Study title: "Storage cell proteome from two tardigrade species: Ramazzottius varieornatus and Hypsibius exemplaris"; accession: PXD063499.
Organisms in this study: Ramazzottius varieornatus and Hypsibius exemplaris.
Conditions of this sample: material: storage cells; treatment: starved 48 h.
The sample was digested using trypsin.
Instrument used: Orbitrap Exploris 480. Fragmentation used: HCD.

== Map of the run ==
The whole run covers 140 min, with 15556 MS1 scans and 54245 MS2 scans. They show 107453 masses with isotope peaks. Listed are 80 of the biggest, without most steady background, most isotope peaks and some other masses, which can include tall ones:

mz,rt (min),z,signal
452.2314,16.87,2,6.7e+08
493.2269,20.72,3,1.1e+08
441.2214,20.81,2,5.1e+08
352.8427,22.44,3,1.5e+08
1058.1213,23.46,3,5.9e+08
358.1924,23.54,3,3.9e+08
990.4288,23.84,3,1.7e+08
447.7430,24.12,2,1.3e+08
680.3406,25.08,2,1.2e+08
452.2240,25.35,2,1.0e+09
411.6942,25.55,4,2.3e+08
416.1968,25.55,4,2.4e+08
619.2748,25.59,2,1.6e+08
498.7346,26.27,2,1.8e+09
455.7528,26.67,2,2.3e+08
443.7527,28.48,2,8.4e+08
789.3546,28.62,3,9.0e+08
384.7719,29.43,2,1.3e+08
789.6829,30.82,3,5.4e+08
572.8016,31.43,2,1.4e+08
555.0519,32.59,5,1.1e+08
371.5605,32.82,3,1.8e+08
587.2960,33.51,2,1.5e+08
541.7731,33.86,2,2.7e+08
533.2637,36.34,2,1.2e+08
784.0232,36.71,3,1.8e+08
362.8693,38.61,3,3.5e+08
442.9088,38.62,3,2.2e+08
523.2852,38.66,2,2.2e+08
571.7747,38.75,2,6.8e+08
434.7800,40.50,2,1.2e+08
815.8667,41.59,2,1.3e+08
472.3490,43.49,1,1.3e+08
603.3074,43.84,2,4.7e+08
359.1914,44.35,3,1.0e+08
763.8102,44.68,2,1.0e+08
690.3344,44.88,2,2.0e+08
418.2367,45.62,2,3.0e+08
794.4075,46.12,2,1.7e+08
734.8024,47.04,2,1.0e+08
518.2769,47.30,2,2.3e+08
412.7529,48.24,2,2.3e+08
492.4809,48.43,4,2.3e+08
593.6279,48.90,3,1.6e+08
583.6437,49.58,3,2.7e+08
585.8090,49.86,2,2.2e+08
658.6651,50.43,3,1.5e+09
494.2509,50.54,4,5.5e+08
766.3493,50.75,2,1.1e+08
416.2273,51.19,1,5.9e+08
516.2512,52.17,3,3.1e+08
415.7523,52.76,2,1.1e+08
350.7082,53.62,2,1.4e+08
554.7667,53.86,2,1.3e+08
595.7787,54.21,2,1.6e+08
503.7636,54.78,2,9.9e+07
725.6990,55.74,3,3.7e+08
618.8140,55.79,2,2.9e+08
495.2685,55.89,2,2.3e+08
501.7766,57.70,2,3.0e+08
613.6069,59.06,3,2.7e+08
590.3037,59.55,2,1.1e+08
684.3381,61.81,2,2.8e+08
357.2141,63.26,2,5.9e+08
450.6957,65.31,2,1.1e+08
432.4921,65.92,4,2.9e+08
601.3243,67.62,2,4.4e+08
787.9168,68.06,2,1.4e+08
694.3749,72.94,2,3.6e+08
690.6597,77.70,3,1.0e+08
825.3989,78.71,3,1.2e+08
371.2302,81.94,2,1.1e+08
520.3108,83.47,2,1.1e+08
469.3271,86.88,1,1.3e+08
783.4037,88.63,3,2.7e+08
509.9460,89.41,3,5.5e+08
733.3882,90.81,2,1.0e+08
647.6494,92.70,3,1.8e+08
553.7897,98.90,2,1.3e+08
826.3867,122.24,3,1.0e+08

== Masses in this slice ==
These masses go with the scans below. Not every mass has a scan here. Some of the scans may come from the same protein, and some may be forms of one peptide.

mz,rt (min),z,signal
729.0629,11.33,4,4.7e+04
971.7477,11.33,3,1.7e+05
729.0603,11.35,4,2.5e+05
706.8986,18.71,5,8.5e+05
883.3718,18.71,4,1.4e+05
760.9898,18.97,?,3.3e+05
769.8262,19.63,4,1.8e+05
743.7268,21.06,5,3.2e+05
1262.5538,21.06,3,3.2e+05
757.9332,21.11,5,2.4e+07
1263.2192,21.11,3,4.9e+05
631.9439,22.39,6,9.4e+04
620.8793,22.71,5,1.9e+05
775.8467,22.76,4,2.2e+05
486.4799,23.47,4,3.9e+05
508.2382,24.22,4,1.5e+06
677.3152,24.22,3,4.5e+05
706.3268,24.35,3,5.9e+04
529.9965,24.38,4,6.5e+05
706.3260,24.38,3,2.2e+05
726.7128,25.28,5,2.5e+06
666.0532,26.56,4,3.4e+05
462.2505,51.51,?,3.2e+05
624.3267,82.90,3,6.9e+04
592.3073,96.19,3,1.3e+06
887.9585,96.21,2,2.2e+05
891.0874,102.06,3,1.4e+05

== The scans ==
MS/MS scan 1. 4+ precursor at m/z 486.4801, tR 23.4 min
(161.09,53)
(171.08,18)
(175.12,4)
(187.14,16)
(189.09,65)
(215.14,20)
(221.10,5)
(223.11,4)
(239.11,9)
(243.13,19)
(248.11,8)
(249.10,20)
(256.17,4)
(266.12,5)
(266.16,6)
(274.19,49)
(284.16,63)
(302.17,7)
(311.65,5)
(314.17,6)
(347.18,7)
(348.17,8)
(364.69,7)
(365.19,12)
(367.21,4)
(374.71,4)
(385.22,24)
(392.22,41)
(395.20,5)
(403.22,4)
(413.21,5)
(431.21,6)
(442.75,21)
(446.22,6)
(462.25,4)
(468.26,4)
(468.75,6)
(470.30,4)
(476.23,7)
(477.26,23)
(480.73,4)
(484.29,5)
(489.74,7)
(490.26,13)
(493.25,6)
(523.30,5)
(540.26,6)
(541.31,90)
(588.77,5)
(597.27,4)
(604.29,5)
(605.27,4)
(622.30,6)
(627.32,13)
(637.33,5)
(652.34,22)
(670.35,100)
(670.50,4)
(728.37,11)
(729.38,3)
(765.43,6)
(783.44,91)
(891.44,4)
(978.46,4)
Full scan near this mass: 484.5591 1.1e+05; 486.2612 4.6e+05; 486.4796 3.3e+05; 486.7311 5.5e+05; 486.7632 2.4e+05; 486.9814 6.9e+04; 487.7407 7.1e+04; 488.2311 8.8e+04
Shortlist:
  QHVQEQNTSYTHTDVR | very strong
Annotation:
(161.09,53) n/a
(171.08,18) n/a
(175.12,4) y1+
(187.14,16) n/a
(189.09,65) n/a
(215.14,20) n/a
(221.10,5) n/a
(223.11,4) n/a
(239.11,9) n/a
(243.13,19) n/a
(248.11,8) b2-H2O+
(249.10,20) b2-NH3+
(256.17,4) n/a
(266.12,5) b2+
(266.16,6) n/a
(274.19,49) y2+
(284.16,63) n/a
(302.17,7) n/a
(311.65,5) b5++
(314.17,6) y5++
(347.18,7) b3-H2O+
(348.17,8) b3-NH3+
(364.69,7) y6++
(365.19,12) b3+
(367.21,4) n/a
(374.71,4) n/a
(385.22,24) n/a
(392.22,41) n/a
(395.20,5) n/a
(403.22,4) n/a
(413.21,5) n/a
(431.21,6) n/a
(442.75,21) n/a
(446.22,6) y7++
(462.25,4) n/a
(468.26,4) n/a
(468.75,6) n/a
(470.30,4) n/a
(476.23,7) b4-NH3+
(477.26,23) n/a
(480.73,4) y8-H2O++
(484.29,5) n/a
(489.74,7) y8++
(490.26,13) y4+
(493.25,6) b4+
(523.30,5) n/a
(540.26,6) y9++
(541.31,90) n/a
(588.77,5) y10-NH3++
(597.27,4) y10++
(604.29,5) b5-H2O+
(605.27,4) b5-NH3+
(622.30,6) b5+
(627.32,13) y5+
(637.33,5) n/a
(652.34,22) n/a
(670.35,100) n/a
(670.50,4) n/a
(728.37,11) y6+
(729.38,3) n/a
(765.43,6) n/a
(783.44,91) n/a
(891.44,4) y7+
(978.46,4) y8+

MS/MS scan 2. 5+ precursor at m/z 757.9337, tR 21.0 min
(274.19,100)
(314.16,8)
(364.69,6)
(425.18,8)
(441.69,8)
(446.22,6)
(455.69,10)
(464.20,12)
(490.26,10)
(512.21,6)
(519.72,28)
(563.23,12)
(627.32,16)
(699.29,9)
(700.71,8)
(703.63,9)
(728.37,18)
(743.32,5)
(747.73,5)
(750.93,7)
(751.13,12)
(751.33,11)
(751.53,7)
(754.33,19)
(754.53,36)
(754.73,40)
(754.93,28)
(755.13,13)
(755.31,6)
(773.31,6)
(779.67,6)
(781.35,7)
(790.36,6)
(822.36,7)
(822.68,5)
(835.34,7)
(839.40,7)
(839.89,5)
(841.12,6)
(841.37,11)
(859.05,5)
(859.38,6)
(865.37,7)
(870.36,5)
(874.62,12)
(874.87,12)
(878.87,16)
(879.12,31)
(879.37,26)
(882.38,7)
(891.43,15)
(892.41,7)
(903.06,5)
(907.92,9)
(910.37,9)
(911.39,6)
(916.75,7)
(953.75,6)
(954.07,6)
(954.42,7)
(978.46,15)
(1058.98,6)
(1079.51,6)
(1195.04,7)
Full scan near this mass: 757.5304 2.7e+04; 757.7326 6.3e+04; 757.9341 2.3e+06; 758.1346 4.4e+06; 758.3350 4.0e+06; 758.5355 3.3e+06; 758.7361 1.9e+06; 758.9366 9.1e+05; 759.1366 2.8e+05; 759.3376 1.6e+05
Relative to scan 1, this peptide measures about 1842.74 Da heavier. Recurring here: that scan's y4+, y5+, y5++, y6+, y6++, y7+, y7++ and y8+.
Shortlist:
  ASEHSSSSHQSSGQSGQSSQHVQEQNTSYTHTDVR | very strong
Annotation:
(274.19,100) y2+
(314.16,8) y5++
(364.69,6) y6++
(425.18,8) b4+
(441.69,8) n/a
(446.22,6) y7++
(455.69,10) b9++
(464.20,12) n/a
(490.26,10) y4+
(512.21,6) b5+
(519.72,28) b10++
(563.23,12) b11++
(627.32,16) y5+
(699.29,9) b14++
(700.71,8) n/a
(703.63,9) b21+++
(728.37,18) y6+
(743.32,5) n/a
(747.73,5) n/a
(750.93,7) n/a
(751.13,12) n/a
(751.33,11) n/a
(751.53,7) n/a
(754.33,19) prec-H2O^5
(754.53,36) prec-NH3^5
(754.73,40) prec-NH3^5 iso1
(754.93,28) prec-NH3^5 iso2
(755.13,13) prec-NH3^5 iso3
(755.31,6) n/a
(773.31,6) b8+
(779.67,6) n/a
(781.35,7) y13-NH3++
(790.36,6) n/a
(822.36,7) n/a
(822.68,5) n/a
(835.34,7) b17++
(839.40,7) y14++
(839.89,5) n/a
(841.12,6) n/a
(841.37,11) n/a
(859.05,5) n/a
(859.38,6) n/a
(865.37,7) n/a
(870.36,5) n/a
(874.62,12) n/a
(874.87,12) n/a
(878.87,16) n/a
(879.12,31) n/a
(879.37,26) n/a
(882.38,7) n/a
(891.43,15) y7+
(892.41,7) n/a
(903.06,5) b26+++
(907.92,9) y15++
(910.37,9) b9+
(911.39,6) n/a
(916.75,7) y25+++
(953.75,6) n/a
(954.07,6) n/a
(954.42,7) n/a
(978.46,15) y8+
(1058.98,6) y18++
(1079.51,6) y9+
(1195.04,7) y21++

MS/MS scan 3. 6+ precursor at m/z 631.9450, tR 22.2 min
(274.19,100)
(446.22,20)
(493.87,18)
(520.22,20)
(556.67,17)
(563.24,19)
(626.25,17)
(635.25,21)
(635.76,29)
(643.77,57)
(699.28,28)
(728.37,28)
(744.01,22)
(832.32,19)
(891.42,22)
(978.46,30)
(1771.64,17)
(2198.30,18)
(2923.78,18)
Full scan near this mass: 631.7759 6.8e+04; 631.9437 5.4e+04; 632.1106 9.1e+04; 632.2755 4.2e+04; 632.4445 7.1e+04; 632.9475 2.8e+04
Shortlist:
  ASEHSSSSHQSSGQSGQSSQHVQEQNTSYTHTDVR via the M+1 peak | weak
  ASEHSSSSHQSSGQSGQSSQHVQEQN(+0.98)TSYTHTDVR | very weak
Annotation (best match):
(274.19,100) y2+
(446.22,20) y7++
(493.87,18) n/a
(520.22,20) n/a
(556.67,17) n/a
(563.24,19) b11++
(626.25,17) b13-H2O++
(635.25,21) b13++
(635.76,29) n/a
(643.77,57) n/a
(699.28,28) b14++
(728.37,28) y6+
(744.01,22) n/a
(832.32,19) n/a
(891.42,22) y7+
(978.46,30) y8+
(1771.64,17) n/a
(2198.30,18) n/a
(2923.78,18) n/a

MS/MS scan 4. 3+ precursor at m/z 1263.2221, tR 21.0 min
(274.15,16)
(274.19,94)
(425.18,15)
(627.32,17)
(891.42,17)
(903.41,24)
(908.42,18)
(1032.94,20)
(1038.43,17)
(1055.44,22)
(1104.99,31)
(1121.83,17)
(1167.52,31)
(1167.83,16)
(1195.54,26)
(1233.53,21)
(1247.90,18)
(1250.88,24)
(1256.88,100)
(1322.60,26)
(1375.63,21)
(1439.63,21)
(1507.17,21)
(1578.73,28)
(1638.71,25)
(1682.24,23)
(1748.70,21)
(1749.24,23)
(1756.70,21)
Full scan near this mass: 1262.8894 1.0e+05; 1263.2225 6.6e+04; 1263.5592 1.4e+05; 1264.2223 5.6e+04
Shortlist:
  ASEHSSSSHQSSGQSGQSSQHVQEQNTSYTHTDVR via the M+2 peak | weak
Annotation:
(274.15,16) n/a
(274.19,94) y2+
(425.18,15) b4+
(627.32,17) y5+
(891.42,17) y7+
(903.41,24) n/a
(908.42,18) n/a
(1032.94,20) n/a
(1038.43,17) b10+
(1055.44,22) n/a
(1104.99,31) n/a
(1121.83,17) n/a
(1167.52,31) n/a
(1167.83,16) n/a
(1195.54,26) n/a
(1233.53,21) n/a
(1247.90,18) n/a
(1250.88,24) n/a
(1256.88,100) prec-NH3+++
(1322.60,26) y24-NH3++
(1375.63,21) n/a
(1439.63,21) n/a
(1507.17,21) y27++
(1578.73,28) y13+
(1638.71,25) n/a
(1682.24,23) n/a
(1748.70,21) n/a
(1749.24,23) n/a
(1756.70,21) b18+

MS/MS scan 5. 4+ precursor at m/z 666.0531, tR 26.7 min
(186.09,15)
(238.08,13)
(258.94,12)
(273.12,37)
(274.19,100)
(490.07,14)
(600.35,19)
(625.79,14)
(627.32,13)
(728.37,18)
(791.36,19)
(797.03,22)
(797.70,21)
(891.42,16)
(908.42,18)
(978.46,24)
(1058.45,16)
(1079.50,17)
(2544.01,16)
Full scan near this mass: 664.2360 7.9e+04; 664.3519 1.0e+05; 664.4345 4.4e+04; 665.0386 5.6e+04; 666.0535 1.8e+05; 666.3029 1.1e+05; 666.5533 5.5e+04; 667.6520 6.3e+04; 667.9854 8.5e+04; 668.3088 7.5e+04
Compared with scan 1, this peptide measures about 718.29 Da heavier. Recurring here: that scan's y2+, y5+, y6+, y7+ and y8+.
Shortlist:
  SGQSGQSSQHVQEQNTSYTHTDVR | strong
Annotation:
(186.09,15) int GQ
(238.08,13) n/a
(258.94,12) n/a
(273.12,37) b3+
(274.19,100) y2+
(490.07,14) n/a
(600.35,19) n/a
(625.79,14) n/a
(627.32,13) y5+
(728.37,18) y6+
(791.36,19) n/a
(797.03,22) y21+++
(797.70,21) n/a
(891.42,16) y7+
(908.42,18) n/a
(978.46,24) y8+
(1058.45,16) n/a
(1079.50,17) y9+
(2544.01,16) n/a

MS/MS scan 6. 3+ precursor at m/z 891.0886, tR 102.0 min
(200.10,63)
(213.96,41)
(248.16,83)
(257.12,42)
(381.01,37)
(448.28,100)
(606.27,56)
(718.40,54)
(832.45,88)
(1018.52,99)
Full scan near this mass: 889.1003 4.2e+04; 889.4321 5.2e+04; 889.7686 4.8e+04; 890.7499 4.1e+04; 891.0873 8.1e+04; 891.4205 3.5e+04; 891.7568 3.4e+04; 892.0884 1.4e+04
Shortlist:
  AQGYWVGSLDFANNEDANGNVSITK via the M+1 peak | strong
Annotation:
(200.10,63) b2+
(213.96,41) n/a
(248.16,83) y2+
(257.12,42) b3+
(381.01,37) n/a
(448.28,100) y4+
(606.27,56) b5+
(718.40,54) n/a
(832.45,88) y8+
(1018.52,99) y10+

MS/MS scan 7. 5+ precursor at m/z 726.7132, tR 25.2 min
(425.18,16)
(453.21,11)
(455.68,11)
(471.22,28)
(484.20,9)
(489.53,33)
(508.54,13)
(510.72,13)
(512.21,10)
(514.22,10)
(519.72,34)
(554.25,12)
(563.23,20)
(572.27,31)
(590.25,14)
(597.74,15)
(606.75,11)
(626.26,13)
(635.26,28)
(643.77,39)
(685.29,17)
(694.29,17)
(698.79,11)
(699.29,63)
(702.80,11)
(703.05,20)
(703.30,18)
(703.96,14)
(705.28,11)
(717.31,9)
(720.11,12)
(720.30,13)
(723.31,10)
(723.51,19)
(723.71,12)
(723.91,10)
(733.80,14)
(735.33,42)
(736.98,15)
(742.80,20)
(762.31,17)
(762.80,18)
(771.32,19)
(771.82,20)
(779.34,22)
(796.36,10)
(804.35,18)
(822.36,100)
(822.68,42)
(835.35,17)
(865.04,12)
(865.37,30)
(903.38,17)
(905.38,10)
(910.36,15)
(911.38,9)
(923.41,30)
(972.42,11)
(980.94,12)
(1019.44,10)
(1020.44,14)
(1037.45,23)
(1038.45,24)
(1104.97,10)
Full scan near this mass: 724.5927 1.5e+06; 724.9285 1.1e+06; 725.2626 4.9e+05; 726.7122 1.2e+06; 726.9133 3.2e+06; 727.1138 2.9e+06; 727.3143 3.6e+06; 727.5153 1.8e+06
Relative to scan 2, the neutral mass is about 156.10 Da lighter. Shared peaks include scan 2's b4+, b5+, b9+, b9++, b10++, b11++, b14++ and b17++. Moved by the same mass: scan 2's y5+ to 471.22 (y4+ here), y6+ to 572.27 (y5+ here), y7+ to 735.33 (y6+ here), y8+ to 822.36 (y7+ here), y9+ to 923.41 (y8+ here).
Shortlist:
  ASEHSSSSHQSSGQSGQSSQHVQEQNTSYTHTDV | very strong
Annotation:
(425.18,16) b4+
(453.21,11) y4-H2O+
(455.68,11) b9++
(471.22,28) y4+
(484.20,9) n/a
(489.53,33) n/a
(508.54,13) n/a
(510.72,13) b10-H2O++
(512.21,10) b5+
(514.22,10) n/a
(519.72,34) b10++
(554.25,12) n/a
(563.23,20) b11++
(572.27,31) y5+
(590.25,14) n/a
(597.74,15) b12-H2O++
(606.75,11) b12++
(626.26,13) b13-H2O++
(635.26,28) b13++
(643.77,39) n/a
(685.29,17) n/a
(694.29,17) n/a
(698.79,11) n/a
(699.29,63) b14++
(702.80,11) y12-H2O++
(703.05,20) n/a
(703.30,18) y12-NH3++
(703.96,14) n/a
(705.28,11) n/a
(717.31,9) y6-H2O+
(720.11,12) n/a
(720.30,13) n/a
(723.31,10) prec-NH3^5
(723.51,19) prec-NH3^5 iso1
(723.71,12) prec-NH3^5 iso2
(723.91,10) prec-NH3^5 iso3
(733.80,14) b15-H2O++
(735.33,42) y6+
(736.98,15) n/a
(742.80,20) b15++
(762.31,17) b16-H2O++
(762.80,18) b16-NH3++
(771.32,19) b16++
(771.82,20) b16++ iso1
(779.34,22) b23+++
(796.36,10) n/a
(804.35,18) y7-H2O+
(822.36,100) y7+
(822.68,42) n/a
(835.35,17) b17++
(865.04,12) b25+++
(865.37,30) b25+++ iso1
(903.38,17) n/a
(905.38,10) n/a
(910.36,15) b9+
(911.38,9) n/a
(923.41,30) y8+
(972.42,11) y17-NH3++
(980.94,12) y17++
(1019.44,10) y9-H2O+
(1020.44,14) y9-NH3+
(1037.45,23) y9+
(1038.45,24) y9+ iso1
(1104.97,10) n/a

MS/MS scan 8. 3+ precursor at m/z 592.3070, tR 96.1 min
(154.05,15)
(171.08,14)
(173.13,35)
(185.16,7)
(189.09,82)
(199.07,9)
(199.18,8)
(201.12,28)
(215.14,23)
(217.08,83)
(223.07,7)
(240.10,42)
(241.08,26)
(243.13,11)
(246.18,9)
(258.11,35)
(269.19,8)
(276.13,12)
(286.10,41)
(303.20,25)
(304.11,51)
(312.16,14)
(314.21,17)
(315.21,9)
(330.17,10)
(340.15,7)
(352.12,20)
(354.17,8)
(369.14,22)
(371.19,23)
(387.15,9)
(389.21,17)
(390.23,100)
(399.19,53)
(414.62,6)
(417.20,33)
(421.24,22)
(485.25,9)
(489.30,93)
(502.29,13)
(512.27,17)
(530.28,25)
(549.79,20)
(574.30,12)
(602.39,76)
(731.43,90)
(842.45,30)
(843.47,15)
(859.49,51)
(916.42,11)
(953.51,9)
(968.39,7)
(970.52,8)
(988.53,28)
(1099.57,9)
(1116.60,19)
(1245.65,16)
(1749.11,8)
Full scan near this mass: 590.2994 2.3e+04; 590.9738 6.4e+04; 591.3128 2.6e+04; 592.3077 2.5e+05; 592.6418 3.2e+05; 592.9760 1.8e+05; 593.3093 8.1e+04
Shortlist:
  SESLLEQEQEIVSGVK | very strong
Annotation:
(154.05,15) n/a
(171.08,14) n/a
(173.13,35) int SL-CO
(185.16,7) n/a
(189.09,82) a2+
(199.07,9) b2-H2O+
(199.18,8) n/a
(201.12,28) int SL
(215.14,23) int LE-CO
(217.08,83) b2+
(223.07,7) n/a
(240.10,42) int EQ-H2O
(241.08,26) n/a
(243.13,11) int LE
(246.18,9) y2+
(258.11,35) int EQ
(269.19,8) n/a
(276.13,12) n/a
(286.10,41) b3-H2O+
(303.20,25) y3+
(304.11,51) b3+
(312.16,14) int ESL-H2O
(314.21,17) int SLL
(315.21,9) n/a
(330.17,10) int ESL
(340.15,7) n/a
(352.12,20) n/a
(354.17,8) n/a
(369.14,22) int EQE-H2O
(371.19,23) int LEQ
(387.15,9) int EQE
(389.21,17) n/a
(390.23,100) y4+
(399.19,53) b4-H2O+
(414.62,6) n/a
(417.20,33) b4+
(421.24,22) y8-H2O++
(485.25,9) n/a
(489.30,93) y5+
(502.29,13) a5+
(512.27,17) b5-H2O+
(530.28,25) b5+
(549.79,20) y10-H2O++
(574.30,12) n/a
(602.39,76) y6+
(731.43,90) y7+
(842.45,30) y8-NH3+
(843.47,15) n/a
(859.49,51) y8+
(916.42,11) n/a
(953.51,9) n/a
(968.39,7) n/a
(970.52,8) y9-H2O+
(988.53,28) y9+
(1099.57,9) y10-NH3+
(1116.60,19) y10+
(1245.65,16) n/a
(1749.11,8) n/a

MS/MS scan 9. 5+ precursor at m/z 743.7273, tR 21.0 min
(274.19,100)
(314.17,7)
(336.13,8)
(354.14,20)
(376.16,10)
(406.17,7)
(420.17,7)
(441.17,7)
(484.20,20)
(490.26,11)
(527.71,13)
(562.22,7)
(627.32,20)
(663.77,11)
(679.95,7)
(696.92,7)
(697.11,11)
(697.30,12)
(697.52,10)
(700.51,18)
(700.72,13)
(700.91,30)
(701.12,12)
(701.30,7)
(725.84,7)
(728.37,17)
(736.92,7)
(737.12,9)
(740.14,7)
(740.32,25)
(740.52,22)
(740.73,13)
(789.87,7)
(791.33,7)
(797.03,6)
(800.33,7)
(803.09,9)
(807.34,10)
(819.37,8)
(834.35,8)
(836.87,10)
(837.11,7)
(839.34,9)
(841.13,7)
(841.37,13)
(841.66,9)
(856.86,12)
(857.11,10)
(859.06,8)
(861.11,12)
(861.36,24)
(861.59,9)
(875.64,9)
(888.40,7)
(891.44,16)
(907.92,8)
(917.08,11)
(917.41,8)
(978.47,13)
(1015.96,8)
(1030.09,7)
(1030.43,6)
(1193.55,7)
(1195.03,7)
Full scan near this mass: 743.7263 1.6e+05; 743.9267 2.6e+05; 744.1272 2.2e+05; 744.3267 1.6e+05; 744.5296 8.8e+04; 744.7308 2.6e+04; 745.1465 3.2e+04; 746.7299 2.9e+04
Relative to scan 2, the neutral mass is about 71.03 Da lighter. Shared peaks include that scan's y4+, y5+, y5++, y6+, y7+, y8+, y15++ and y21++. Moved by the same mass, divided by the ion's charge: scan 2's b4+ to 354.14 (b3+ here), b5+ to 441.17 (b4+ here), b9+ to 839.34 (b8+ here), b9++ to 420.17 (b8++ here), b10++ to 484.20 (b9++ here).
Shortlist:
  SEHSSSSHQSSGQSGQSSQHVQEQNTSYTHTDVR | very strong
Annotation:
(274.19,100) y2+
(314.17,7) y5++
(336.13,8) b3-H2O+
(354.14,20) b3+
(376.16,10) n/a
(406.17,7) n/a
(420.17,7) b8++
(441.17,7) b4+
(484.20,20) b9++
(490.26,11) y4+
(527.71,13) b10++
(562.22,7) b11-H2O++
(627.32,20) y5+
(663.77,11) b13++
(679.95,7) b20+++
(696.92,7) n/a
(697.11,11) n/a
(697.30,12) n/a
(697.52,10) n/a
(700.51,18) y32^5
(700.72,13) y32^5 iso1
(700.91,30) y32^5 iso2
(701.12,12) y32^5 iso3
(701.30,7) n/a
(725.84,7) y12++
(728.37,17) y6+
(736.92,7) n/a
(737.12,9) n/a
(740.14,7) n/a
(740.32,25) prec-NH3^5
(740.52,22) prec-NH3^5 iso1
(740.73,13) prec-NH3^5 iso2
(789.87,7) y13++
(791.33,7) n/a
(797.03,6) y21+++
(800.33,7) n/a
(803.09,9) n/a
(807.34,10) n/a
(819.37,8) n/a
(834.35,8) n/a
(836.87,10) n/a
(837.11,7) n/a
(839.34,9) b8+
(841.13,7) n/a
(841.37,13) b24+++
(841.66,9) n/a
(856.86,12) n/a
(857.11,10) n/a
(859.06,8) n/a
(861.11,12) n/a
(861.36,24) n/a
(861.59,9) n/a
(875.64,9) n/a
(888.40,7) n/a
(891.44,16) y7+
(907.92,8) y15++
(917.08,11) n/a
(917.41,8) n/a
(978.47,13) y8+
(1015.96,8) n/a
(1030.09,7) b29+++
(1030.43,6) n/a
(1193.55,7) y10+
(1195.03,7) y21++

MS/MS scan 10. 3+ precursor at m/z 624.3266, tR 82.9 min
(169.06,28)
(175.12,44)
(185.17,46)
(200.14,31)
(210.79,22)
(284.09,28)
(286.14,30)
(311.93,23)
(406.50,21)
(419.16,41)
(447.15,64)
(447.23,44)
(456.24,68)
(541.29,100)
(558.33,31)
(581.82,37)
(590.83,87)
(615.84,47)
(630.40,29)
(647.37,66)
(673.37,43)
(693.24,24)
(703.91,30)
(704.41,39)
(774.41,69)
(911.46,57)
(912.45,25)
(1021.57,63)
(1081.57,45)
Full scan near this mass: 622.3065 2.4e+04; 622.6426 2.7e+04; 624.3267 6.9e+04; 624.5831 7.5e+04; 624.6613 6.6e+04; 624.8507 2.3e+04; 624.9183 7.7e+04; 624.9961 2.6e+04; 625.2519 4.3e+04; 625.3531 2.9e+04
Shortlist:
  EGDYLIVGLHTDAVVNR | very strong
Annotation:
(169.06,28) b2-H2O+
(175.12,44) y1+
(185.17,46) n/a
(200.14,31) n/a
(210.79,22) n/a
(284.09,28) b3-H2O+
(286.14,30) int DAV
(311.93,23) n/a
(406.50,21) n/a
(419.16,41) n/a
(447.15,64) b4-H2O+
(447.23,44) y8-H2O++
(456.24,68) y8++
(541.29,100) y10++
(558.33,31) y5+
(581.82,37) y11-H2O++
(590.83,87) y11++
(615.84,47) n/a
(630.40,29) n/a
(647.37,66) y12++
(673.37,43) y6+
(693.24,24) n/a
(703.91,30) y13++
(704.41,39) y13++ iso1
(774.41,69) y7+
(911.46,57) y8+
(912.45,25) n/a
(1021.57,63) n/a
(1081.57,45) y10+

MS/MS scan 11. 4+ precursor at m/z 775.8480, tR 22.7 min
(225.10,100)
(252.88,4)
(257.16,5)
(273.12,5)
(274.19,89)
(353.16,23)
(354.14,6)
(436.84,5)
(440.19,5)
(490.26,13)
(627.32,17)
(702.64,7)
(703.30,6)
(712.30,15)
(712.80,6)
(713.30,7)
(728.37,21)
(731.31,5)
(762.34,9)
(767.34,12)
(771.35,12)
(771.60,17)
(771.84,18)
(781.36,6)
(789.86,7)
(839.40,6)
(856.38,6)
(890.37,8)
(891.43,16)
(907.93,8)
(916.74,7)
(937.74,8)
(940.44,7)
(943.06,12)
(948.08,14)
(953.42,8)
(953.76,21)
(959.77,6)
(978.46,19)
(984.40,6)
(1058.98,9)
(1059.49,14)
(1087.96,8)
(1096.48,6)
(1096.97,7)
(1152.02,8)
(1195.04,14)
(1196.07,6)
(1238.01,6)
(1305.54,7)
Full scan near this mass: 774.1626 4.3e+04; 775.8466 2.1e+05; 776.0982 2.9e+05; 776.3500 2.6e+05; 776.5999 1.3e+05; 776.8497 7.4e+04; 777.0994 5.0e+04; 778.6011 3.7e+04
Against scan 5, this peptide measures about 439.18 Da heavier. Recurring here: scan 5's y2+, y5+, y6+, y7+ and y8+. Shifted by that mass: that scan's b3+ to 712.30 (b7+ here).
Shortlist:
  SHQSSGQSGQSSQHVQEQNTSYTHTDVR | very strong
Annotation:
(225.10,100) b2+
(252.88,4) n/a
(257.16,5) y2-NH3+
(273.12,5) int SGQ
(274.19,89) y2+
(353.16,23) b3+
(354.14,6) int HTD
(436.84,5) n/a
(440.19,5) b4+
(490.26,13) y4+
(627.32,17) y5+
(702.64,7) n/a
(703.30,6) b14-H2O++
(712.30,15) b7+
(712.80,6) n/a
(713.30,7) n/a
(728.37,21) y6+
(731.31,5) n/a
(762.34,9) n/a
(767.34,12) n/a
(771.35,12) prec-H2O++++
(771.60,17) prec-NH3++++
(771.84,18) prec-NH3++++ iso1
(781.36,6) y13-NH3++
(789.86,7) y13++
(839.40,6) y14++
(856.38,6) n/a
(890.37,8) b17++
(891.43,16) y7+
(907.93,8) y15++
(916.74,7) y25+++
(937.74,8) n/a
(940.44,7) n/a
(943.06,12) b26+++
(948.08,14) n/a
(953.42,8) n/a
(953.76,21) n/a
(959.77,6) n/a
(978.46,19) y8+
(984.40,6) b10+
(1058.98,9) y18++
(1059.49,14) y18++ iso1
(1087.96,8) n/a
(1096.48,6) b21-H2O++
(1096.97,7) b21-NH3++
(1152.02,8) n/a
(1195.04,14) y21++
(1196.07,6) n/a
(1238.01,6) n/a
(1305.54,7) n/a

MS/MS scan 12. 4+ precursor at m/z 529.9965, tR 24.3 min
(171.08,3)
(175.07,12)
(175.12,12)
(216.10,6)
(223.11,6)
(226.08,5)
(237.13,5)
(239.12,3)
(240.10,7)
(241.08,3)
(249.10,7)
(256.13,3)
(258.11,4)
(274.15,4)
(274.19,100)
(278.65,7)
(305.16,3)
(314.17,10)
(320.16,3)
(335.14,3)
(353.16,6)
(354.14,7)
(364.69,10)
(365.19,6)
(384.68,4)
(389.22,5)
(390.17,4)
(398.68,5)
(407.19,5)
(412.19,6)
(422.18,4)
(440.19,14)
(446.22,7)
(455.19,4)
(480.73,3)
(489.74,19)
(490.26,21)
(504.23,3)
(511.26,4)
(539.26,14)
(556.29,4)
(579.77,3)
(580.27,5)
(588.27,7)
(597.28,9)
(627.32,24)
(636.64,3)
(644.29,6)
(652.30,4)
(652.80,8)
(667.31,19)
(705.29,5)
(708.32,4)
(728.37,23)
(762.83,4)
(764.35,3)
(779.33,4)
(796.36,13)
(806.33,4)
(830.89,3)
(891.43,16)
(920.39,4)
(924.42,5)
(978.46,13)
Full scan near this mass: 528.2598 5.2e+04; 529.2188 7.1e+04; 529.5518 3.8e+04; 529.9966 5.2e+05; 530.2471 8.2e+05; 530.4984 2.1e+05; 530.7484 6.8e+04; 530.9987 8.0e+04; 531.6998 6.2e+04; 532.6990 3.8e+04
Relative to scan 1, this peptide measures about 174.07 Da heavier. Shared peaks include scan 1's y5++, y6+, y6++, y7+, y7++, y8+, y8++ and y10++. Shifted by that mass, divided by the ion's charge: scan 1's b2+ to 440.19 (b4+ here), b3+ to 539.26 (b5+ here), b4+ to 667.31 (b6+ here), b5+ to 796.36 (b7+ here), b5++ to 398.68 (b7++ here).
Shortlist:
  SSQHVQEQNTSYTHTDVR | very strong
Annotation:
(171.08,3) n/a
(175.07,12) b2+
(175.12,12) y1+
(216.10,6) int SQ
(223.11,6) n/a
(226.08,5) n/a
(237.13,5) int HV
(239.12,3) n/a
(240.10,7) int QE-H2O
(241.08,3) n/a
(249.10,7) n/a
(256.13,3) n/a
(258.11,4) int QE
(274.15,4) n/a
(274.19,100) y2+
(278.65,7) n/a
(305.16,3) y5-H2O++
(314.17,10) y5++
(320.16,3) n/a
(335.14,3) int SQH-H2O
(353.16,6) int SQH
(354.14,7) n/a
(364.69,10) y6++
(365.19,6) int QHV
(384.68,4) n/a
(389.22,5) y3+
(390.17,4) b7-NH3++
(398.68,5) b7++
(407.19,5) n/a
(412.19,6) a4+
(422.18,4) b4-H2O+
(440.19,14) b4+
(446.22,7) y7++
(455.19,4) int THTD
(480.73,3) y8-H2O++
(489.74,19) y8++
(490.26,21) y4+
(504.23,3) n/a
(511.26,4) a5+
(539.26,14) b5+
(556.29,4) n/a
(579.77,3) n/a
(580.27,5) n/a
(588.27,7) y10-H2O++
(597.28,9) y10++
(627.32,24) y5+
(636.64,3) n/a
(644.29,6) n/a
(652.30,4) y11-H2O++
(652.80,8) y11-NH3++
(667.31,19) b6+
(705.29,5) n/a
(708.32,4) n/a
(728.37,23) y6+
(762.83,4) n/a
(764.35,3) n/a
(779.33,4) b7-NH3+
(796.36,13) b7+
(806.33,4) n/a
(830.89,3) y14-NH3++
(891.43,16) y7+
(920.39,4) n/a
(924.42,5) b8+
(978.46,13) y8+

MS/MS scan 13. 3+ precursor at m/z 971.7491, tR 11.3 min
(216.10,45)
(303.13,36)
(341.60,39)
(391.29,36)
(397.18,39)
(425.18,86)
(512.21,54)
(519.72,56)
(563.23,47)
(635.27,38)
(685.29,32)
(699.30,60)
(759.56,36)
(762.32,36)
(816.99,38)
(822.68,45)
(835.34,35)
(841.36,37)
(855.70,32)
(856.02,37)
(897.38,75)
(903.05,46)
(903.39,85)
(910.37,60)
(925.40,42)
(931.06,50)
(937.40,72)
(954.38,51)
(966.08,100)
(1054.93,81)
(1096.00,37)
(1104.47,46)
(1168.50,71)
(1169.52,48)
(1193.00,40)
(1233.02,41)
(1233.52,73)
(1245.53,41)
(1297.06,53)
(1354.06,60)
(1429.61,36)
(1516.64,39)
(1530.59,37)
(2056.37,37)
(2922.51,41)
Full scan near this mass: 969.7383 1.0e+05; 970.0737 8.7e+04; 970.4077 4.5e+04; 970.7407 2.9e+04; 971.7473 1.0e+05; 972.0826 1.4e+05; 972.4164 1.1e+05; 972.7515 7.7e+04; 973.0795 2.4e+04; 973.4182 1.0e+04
Compared with scan 7, the neutral mass is about 716.30 Da lighter. Recurring here: that scan's b4+, b5+, b9+, b10++, b11++, b13++, b14++ and b17++.
Shortlist:
  ASEHSSSSHQSSGQSGQSSQHVQEQNTS | very strong
Annotation:
(216.10,45) int QS
(303.13,36) y3-H2O+
(341.60,39) n/a
(391.29,36) n/a
(397.18,39) n/a
(425.18,86) b4+
(512.21,54) b5+
(519.72,56) b10++
(563.23,47) b11++
(635.27,38) b13++
(685.29,32) n/a
(699.30,60) b14++
(759.56,36) n/a
(762.32,36) b16-H2O++
(816.99,38) n/a
(822.68,45) n/a
(835.34,35) b17++
(841.36,37) n/a
(855.70,32) n/a
(856.02,37) n/a
(897.38,75) n/a
(903.05,46) n/a
(903.39,85) n/a
(910.37,60) b9+
(925.40,42) y8-NH3+
(931.06,50) n/a
(937.40,72) n/a
(954.38,51) n/a
(966.08,100) prec-NH3+++
(1054.93,81) b21++
(1096.00,37) n/a
(1104.47,46) b22++
(1168.50,71) b23++
(1169.52,48) n/a
(1193.00,40) y23-NH3++
(1233.02,41) b24++
(1233.52,73) b24++ iso1
(1245.53,41) n/a
(1297.06,53) b25++
(1354.06,60) b26++
(1429.61,36) y13+
(1516.64,39) y14+
(1530.59,37) n/a
(2056.37,37) n/a
(2922.51,41) n/a

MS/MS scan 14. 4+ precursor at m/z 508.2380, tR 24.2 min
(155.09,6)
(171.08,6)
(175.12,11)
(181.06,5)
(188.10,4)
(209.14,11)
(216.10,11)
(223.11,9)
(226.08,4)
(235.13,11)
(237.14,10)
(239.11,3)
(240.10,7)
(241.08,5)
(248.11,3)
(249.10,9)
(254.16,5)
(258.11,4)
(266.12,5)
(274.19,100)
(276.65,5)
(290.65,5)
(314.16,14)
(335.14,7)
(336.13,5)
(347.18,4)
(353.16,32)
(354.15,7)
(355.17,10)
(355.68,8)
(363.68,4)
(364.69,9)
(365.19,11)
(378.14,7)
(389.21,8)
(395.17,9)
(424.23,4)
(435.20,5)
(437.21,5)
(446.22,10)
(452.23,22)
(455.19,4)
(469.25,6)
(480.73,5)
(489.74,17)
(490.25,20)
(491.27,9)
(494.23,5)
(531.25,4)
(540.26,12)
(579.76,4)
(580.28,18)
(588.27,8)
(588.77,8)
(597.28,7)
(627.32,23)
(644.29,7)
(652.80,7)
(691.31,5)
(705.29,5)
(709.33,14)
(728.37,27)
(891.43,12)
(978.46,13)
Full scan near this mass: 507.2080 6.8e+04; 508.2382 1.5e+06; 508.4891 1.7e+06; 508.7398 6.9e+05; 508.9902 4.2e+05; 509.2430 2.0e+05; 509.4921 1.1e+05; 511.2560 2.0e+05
Compared with scan 1, this peptide measures about 87.03 Da heavier. Shared peaks include that scan's y6+, y6++, y7+, y7++, y8+, y8++, y9++ and y10++. Moved by the same mass, divided by the ion's charge: that scan's b2+ to 353.16 (b3+ here), b3+ to 452.23 (b4+ here), b4+ to 580.28 (b5+ here), b5+ to 709.33 (b6+ here), b5++ to 355.17 (b6++ here).
Shortlist:
  SQHVQEQNTSYTHTDVR | very strong
Annotation:
(155.09,6) n/a
(171.08,6) n/a
(175.12,11) y1+
(181.06,5) n/a
(188.10,4) a2+
(209.14,11) int HV-CO
(216.10,11) b2+
(223.11,9) n/a
(226.08,4) n/a
(235.13,11) n/a
(237.14,10) int HV
(239.11,3) int TH
(240.10,7) int QE-H2O
(241.08,5) n/a
(248.11,3) n/a
(249.10,9) n/a
(254.16,5) n/a
(258.11,4) int QE
(266.12,5) int QH
(274.19,100) y2+
(276.65,5) n/a
(290.65,5) b5++
(314.16,14) y5++
(335.14,7) b3-H2O+
(336.13,5) b3-NH3+
(347.18,4) n/a
(353.16,32) b3+
(354.15,7) n/a
(355.17,10) b6++
(355.68,8) n/a
(363.68,4) n/a
(364.69,9) y6++
(365.19,11) int QHV
(378.14,7) n/a
(389.21,8) y3+
(395.17,9) n/a
(424.23,4) a4+
(435.20,5) b4-NH3+
(437.21,5) y7-H2O++
(446.22,10) y7++
(452.23,22) b4+
(455.19,4) int THTD
(469.25,6) n/a
(480.73,5) y8-H2O++
(489.74,17) y8++
(490.25,20) n/a
(491.27,9) n/a
(494.23,5) int HVQE
(531.25,4) y9-H2O++
(540.26,12) y9++
(579.76,4) n/a
(580.28,18) b5+
(588.27,8) y10-H2O++
(588.77,8) y10-NH3++
(597.28,7) y10++
(627.32,23) y5+
(644.29,7) n/a
(652.80,7) y11-NH3++
(691.31,5) b6-H2O+
(705.29,5) n/a
(709.33,14) b6+
(728.37,27) y6+
(891.43,12) y7+
(978.46,13) y8+

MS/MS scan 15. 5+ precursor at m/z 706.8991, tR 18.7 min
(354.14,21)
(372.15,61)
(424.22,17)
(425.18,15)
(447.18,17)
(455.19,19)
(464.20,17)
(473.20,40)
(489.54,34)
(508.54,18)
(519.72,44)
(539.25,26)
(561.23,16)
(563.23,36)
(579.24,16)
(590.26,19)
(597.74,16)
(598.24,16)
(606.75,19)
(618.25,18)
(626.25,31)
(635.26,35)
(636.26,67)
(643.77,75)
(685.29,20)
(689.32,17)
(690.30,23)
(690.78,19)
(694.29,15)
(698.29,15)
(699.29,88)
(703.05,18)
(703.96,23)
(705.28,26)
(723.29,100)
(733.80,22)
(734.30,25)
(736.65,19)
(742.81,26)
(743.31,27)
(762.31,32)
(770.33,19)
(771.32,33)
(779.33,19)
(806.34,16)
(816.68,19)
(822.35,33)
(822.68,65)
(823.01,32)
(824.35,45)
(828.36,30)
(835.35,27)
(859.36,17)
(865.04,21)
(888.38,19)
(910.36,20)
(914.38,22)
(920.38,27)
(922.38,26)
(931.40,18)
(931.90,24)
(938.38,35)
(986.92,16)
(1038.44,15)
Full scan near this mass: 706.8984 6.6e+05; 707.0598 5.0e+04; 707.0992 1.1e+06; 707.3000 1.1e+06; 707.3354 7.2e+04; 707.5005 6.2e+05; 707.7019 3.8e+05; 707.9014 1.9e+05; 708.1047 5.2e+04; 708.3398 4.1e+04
Against scan 7, this peptide measures about 99.07 Da lighter. Shared peaks include scan 7's b12++, b13++, b14++, b15++, b16++, b17++, b23+++ and b25+++. Shifted by that mass: that scan's y4+ to 372.15 (y3+ here), y5+ to 473.20 (y4+ here), y6+ to 636.26 (y5+ here), y7+ to 723.29 (y6+ here), y8+ to 824.35 (y7+ here).
Shortlist:
  ASEHSSSSHQSSGQSGQSSQHVQEQNTSYTHTD | very strong
Annotation:
(354.14,21) y3-H2O+
(372.15,61) y3+
(424.22,17) n/a
(425.18,15) b4+
(447.18,17) n/a
(455.19,19) y4-H2O+
(464.20,17) n/a
(473.20,40) y4+
(489.54,34) n/a
(508.54,18) n/a
(519.72,44) b10++
(539.25,26) n/a
(561.23,16) n/a
(563.23,36) b11++
(579.24,16) n/a
(590.26,19) n/a
(597.74,16) b12-H2O++
(598.24,16) y10++
(606.75,19) b12++
(618.25,18) y5-H2O+
(626.25,31) b13-H2O++
(635.26,35) b13++
(636.26,67) y5+
(643.77,75) n/a
(685.29,20) n/a
(689.32,17) n/a
(690.30,23) n/a
(690.78,19) b14-NH3++
(694.29,15) n/a
(698.29,15) n/a
(699.29,88) b14++
(703.05,18) n/a
(703.96,23) n/a
(705.28,26) y6-H2O+
(723.29,100) y6+
(733.80,22) b15-H2O++
(734.30,25) b15-NH3++
(736.65,19) b22+++
(742.81,26) b15++
(743.31,27) n/a
(762.31,32) b16-H2O++
(770.33,19) n/a
(771.32,33) b16++
(779.33,19) b23+++
(806.34,16) y7-H2O+
(816.68,19) n/a
(822.35,33) b24+++
(822.68,65) b24+++ iso1
(823.01,32) n/a
(824.35,45) y7+
(828.36,30) n/a
(835.35,27) b17++
(859.36,17) n/a
(865.04,21) b25+++
(888.38,19) n/a
(910.36,20) b9+
(914.38,22) n/a
(920.38,27) y8-H2O+
(922.38,26) b19++
(931.40,18) y16++
(931.90,24) y16++ iso1
(938.38,35) y8+
(986.92,16) y17-NH3++
(1038.44,15) b10+

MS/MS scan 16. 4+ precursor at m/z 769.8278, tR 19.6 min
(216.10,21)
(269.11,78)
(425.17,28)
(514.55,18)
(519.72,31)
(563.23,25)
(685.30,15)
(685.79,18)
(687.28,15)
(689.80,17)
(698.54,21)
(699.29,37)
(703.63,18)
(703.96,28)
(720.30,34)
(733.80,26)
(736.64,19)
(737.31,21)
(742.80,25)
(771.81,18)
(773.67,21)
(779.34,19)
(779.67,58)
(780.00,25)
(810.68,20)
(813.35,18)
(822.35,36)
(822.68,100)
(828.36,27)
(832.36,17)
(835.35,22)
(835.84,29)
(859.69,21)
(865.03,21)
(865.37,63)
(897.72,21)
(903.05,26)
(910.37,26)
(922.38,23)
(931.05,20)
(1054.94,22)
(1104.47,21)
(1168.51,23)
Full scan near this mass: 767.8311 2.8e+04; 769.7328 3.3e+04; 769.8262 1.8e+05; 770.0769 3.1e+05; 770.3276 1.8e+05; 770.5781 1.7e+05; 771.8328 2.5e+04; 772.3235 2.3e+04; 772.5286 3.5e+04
Against scan 13, this peptide measures about 163.06 Da heavier. Recurring here: that scan's b9+, b10++, b11++, b14++, b17++, b21++, b22++ and b23++.
Shortlist:
  ASEHSSSSHQSSGQSGQSSQHVQEQNTSY | very strong
Annotation:
(216.10,21) int QS
(269.11,78) y2+
(425.17,28) b4+
(514.55,18) b16+++
(519.72,31) b10++
(563.23,25) b11++
(685.30,15) n/a
(685.79,18) n/a
(687.28,15) n/a
(689.80,17) n/a
(698.54,21) n/a
(699.29,37) b14++
(703.63,18) b21+++
(703.96,28) b21+++ iso1
(720.30,34) n/a
(733.80,26) b15-H2O++
(736.64,19) b22+++
(737.31,21) n/a
(742.80,25) b15++
(771.81,18) n/a
(773.67,21) n/a
(779.34,19) b23+++
(779.67,58) n/a
(780.00,25) n/a
(810.68,20) n/a
(813.35,18) n/a
(822.35,36) b24+++
(822.68,100) n/a
(828.36,27) n/a
(832.36,17) n/a
(835.35,22) b17++
(835.84,29) n/a
(859.69,21) n/a
(865.03,21) b25+++
(865.37,63) b25+++ iso1
(897.72,21) n/a
(903.05,26) b26+++
(910.37,26) b9+
(922.38,23) b19++
(931.05,20) n/a
(1054.94,22) b21++
(1104.47,21) b22++
(1168.51,23) b23++

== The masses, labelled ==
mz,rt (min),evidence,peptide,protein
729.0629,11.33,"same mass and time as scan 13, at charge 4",ASEHSSSSHQSSGQSGQSSQHVQEQNTS,CAHS8 (A0A1D1UQN2)
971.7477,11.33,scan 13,ASEHSSSSHQSSGQSGQSSQHVQEQNTS,CAHS8 (A0A1D1UQN2)
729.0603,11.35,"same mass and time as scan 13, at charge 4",ASEHSSSSHQSSGQSGQSSQHVQEQNTS,CAHS8 (A0A1D1UQN2)
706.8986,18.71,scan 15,ASEHSSSSHQSSGQSGQSSQHVQEQNTSYTHTD,CAHS8 (A0A1D1UQN2)
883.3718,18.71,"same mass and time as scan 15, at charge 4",ASEHSSSSHQSSGQSGQSSQHVQEQNTSYTHTD,CAHS8 (A0A1D1UQN2)
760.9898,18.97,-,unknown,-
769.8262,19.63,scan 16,ASEHSSSSHQSSGQSGQSSQHVQEQNTSY,CAHS8 (A0A1D1UQN2)
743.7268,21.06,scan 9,SEHSSSSHQSSGQSGQSSQHVQEQNTSYTHTDVR,CAHS8 (A0A1D1UQN2)
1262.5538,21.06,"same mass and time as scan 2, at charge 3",ASEHSSSSHQSSGQSGQSSQHVQEQNTSYTHTDVR,CAHS8 (A0A1D1UQN2)
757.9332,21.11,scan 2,ASEHSSSSHQSSGQSGQSSQHVQEQNTSYTHTDVR,CAHS8 (A0A1D1UQN2)
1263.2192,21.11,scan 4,ASEHSSSSHQSSGQSGQSSQHVQEQNTSYTHTDVR via the M+2 peak (uncertain),"CAHS8 (A0A1D1UQN2), if the peptide is right"
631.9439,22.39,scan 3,ASEHSSSSHQSSGQSGQSSQHVQEQNTSYTHTDVR via the M+1 peak (only a guess),"CAHS8 (A0A1D1UQN2), if the peptide is right"
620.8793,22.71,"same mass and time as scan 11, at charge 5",SHQSSGQSGQSSQHVQEQNTSYTHTDVR,CAHS8 (A0A1D1UQN2)
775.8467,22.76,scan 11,SHQSSGQSGQSSQHVQEQNTSYTHTDVR,CAHS8 (A0A1D1UQN2)
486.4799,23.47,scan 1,QHVQEQNTSYTHTDVR,CAHS8 (A0A1D1UQN2)
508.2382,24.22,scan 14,SQHVQEQNTSYTHTDVR,CAHS8 (A0A1D1UQN2)
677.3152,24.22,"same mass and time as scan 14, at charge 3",SQHVQEQNTSYTHTDVR,CAHS8 (A0A1D1UQN2)
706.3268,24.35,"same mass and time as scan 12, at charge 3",SSQHVQEQNTSYTHTDVR,CAHS8 (A0A1D1UQN2)
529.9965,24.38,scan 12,SSQHVQEQNTSYTHTDVR,CAHS8 (A0A1D1UQN2)
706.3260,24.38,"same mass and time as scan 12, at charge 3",SSQHVQEQNTSYTHTDVR,CAHS8 (A0A1D1UQN2)
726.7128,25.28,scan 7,ASEHSSSSHQSSGQSGQSSQHVQEQNTSYTHTDV,CAHS8 (A0A1D1UQN2)
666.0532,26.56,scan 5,SGQSGQSSQHVQEQNTSYTHTDVR,CAHS8 (A0A1D1UQN2)
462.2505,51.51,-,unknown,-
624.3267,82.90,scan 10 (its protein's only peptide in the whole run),EGDYLIVGLHTDAVVNR,ethanolamine-phosphate cytidylyltransferase (A0A1D1V098) (rests on one peptide)
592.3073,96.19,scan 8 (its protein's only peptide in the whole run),SESLLEQEQEIVSGVK,Dihydropteridine reductase (A0A1D1UVY8) (rests on one peptide)
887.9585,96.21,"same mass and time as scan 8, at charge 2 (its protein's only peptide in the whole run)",SESLLEQEQEIVSGVK,Dihydropteridine reductase (A0A1D1UVY8) (rests on one peptide)
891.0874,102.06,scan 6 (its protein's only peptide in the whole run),AQGYWVGSLDFANNEDANGNVSITK via the M+1 peak,Dihydropteridine reductase (A0A1D1UVY8) (rests on one peptide)

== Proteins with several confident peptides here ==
- Scans 1, 2, 5, 7, 9, 11, 12, 13, 14, 15 and 16: 11 peptides of CAHS8 (RvY_03957-1, A0A1D1UQN2). These scans cover residues 5-39 of its 222 residues. Scans 3 and 4 may belong here too.
- Scans 6 and 8: 2 peptides of Dihydropteridine reductase (RvY_05708-1, A0A1D1UVY8). These scans cover residues 28-68 of its 238 residues.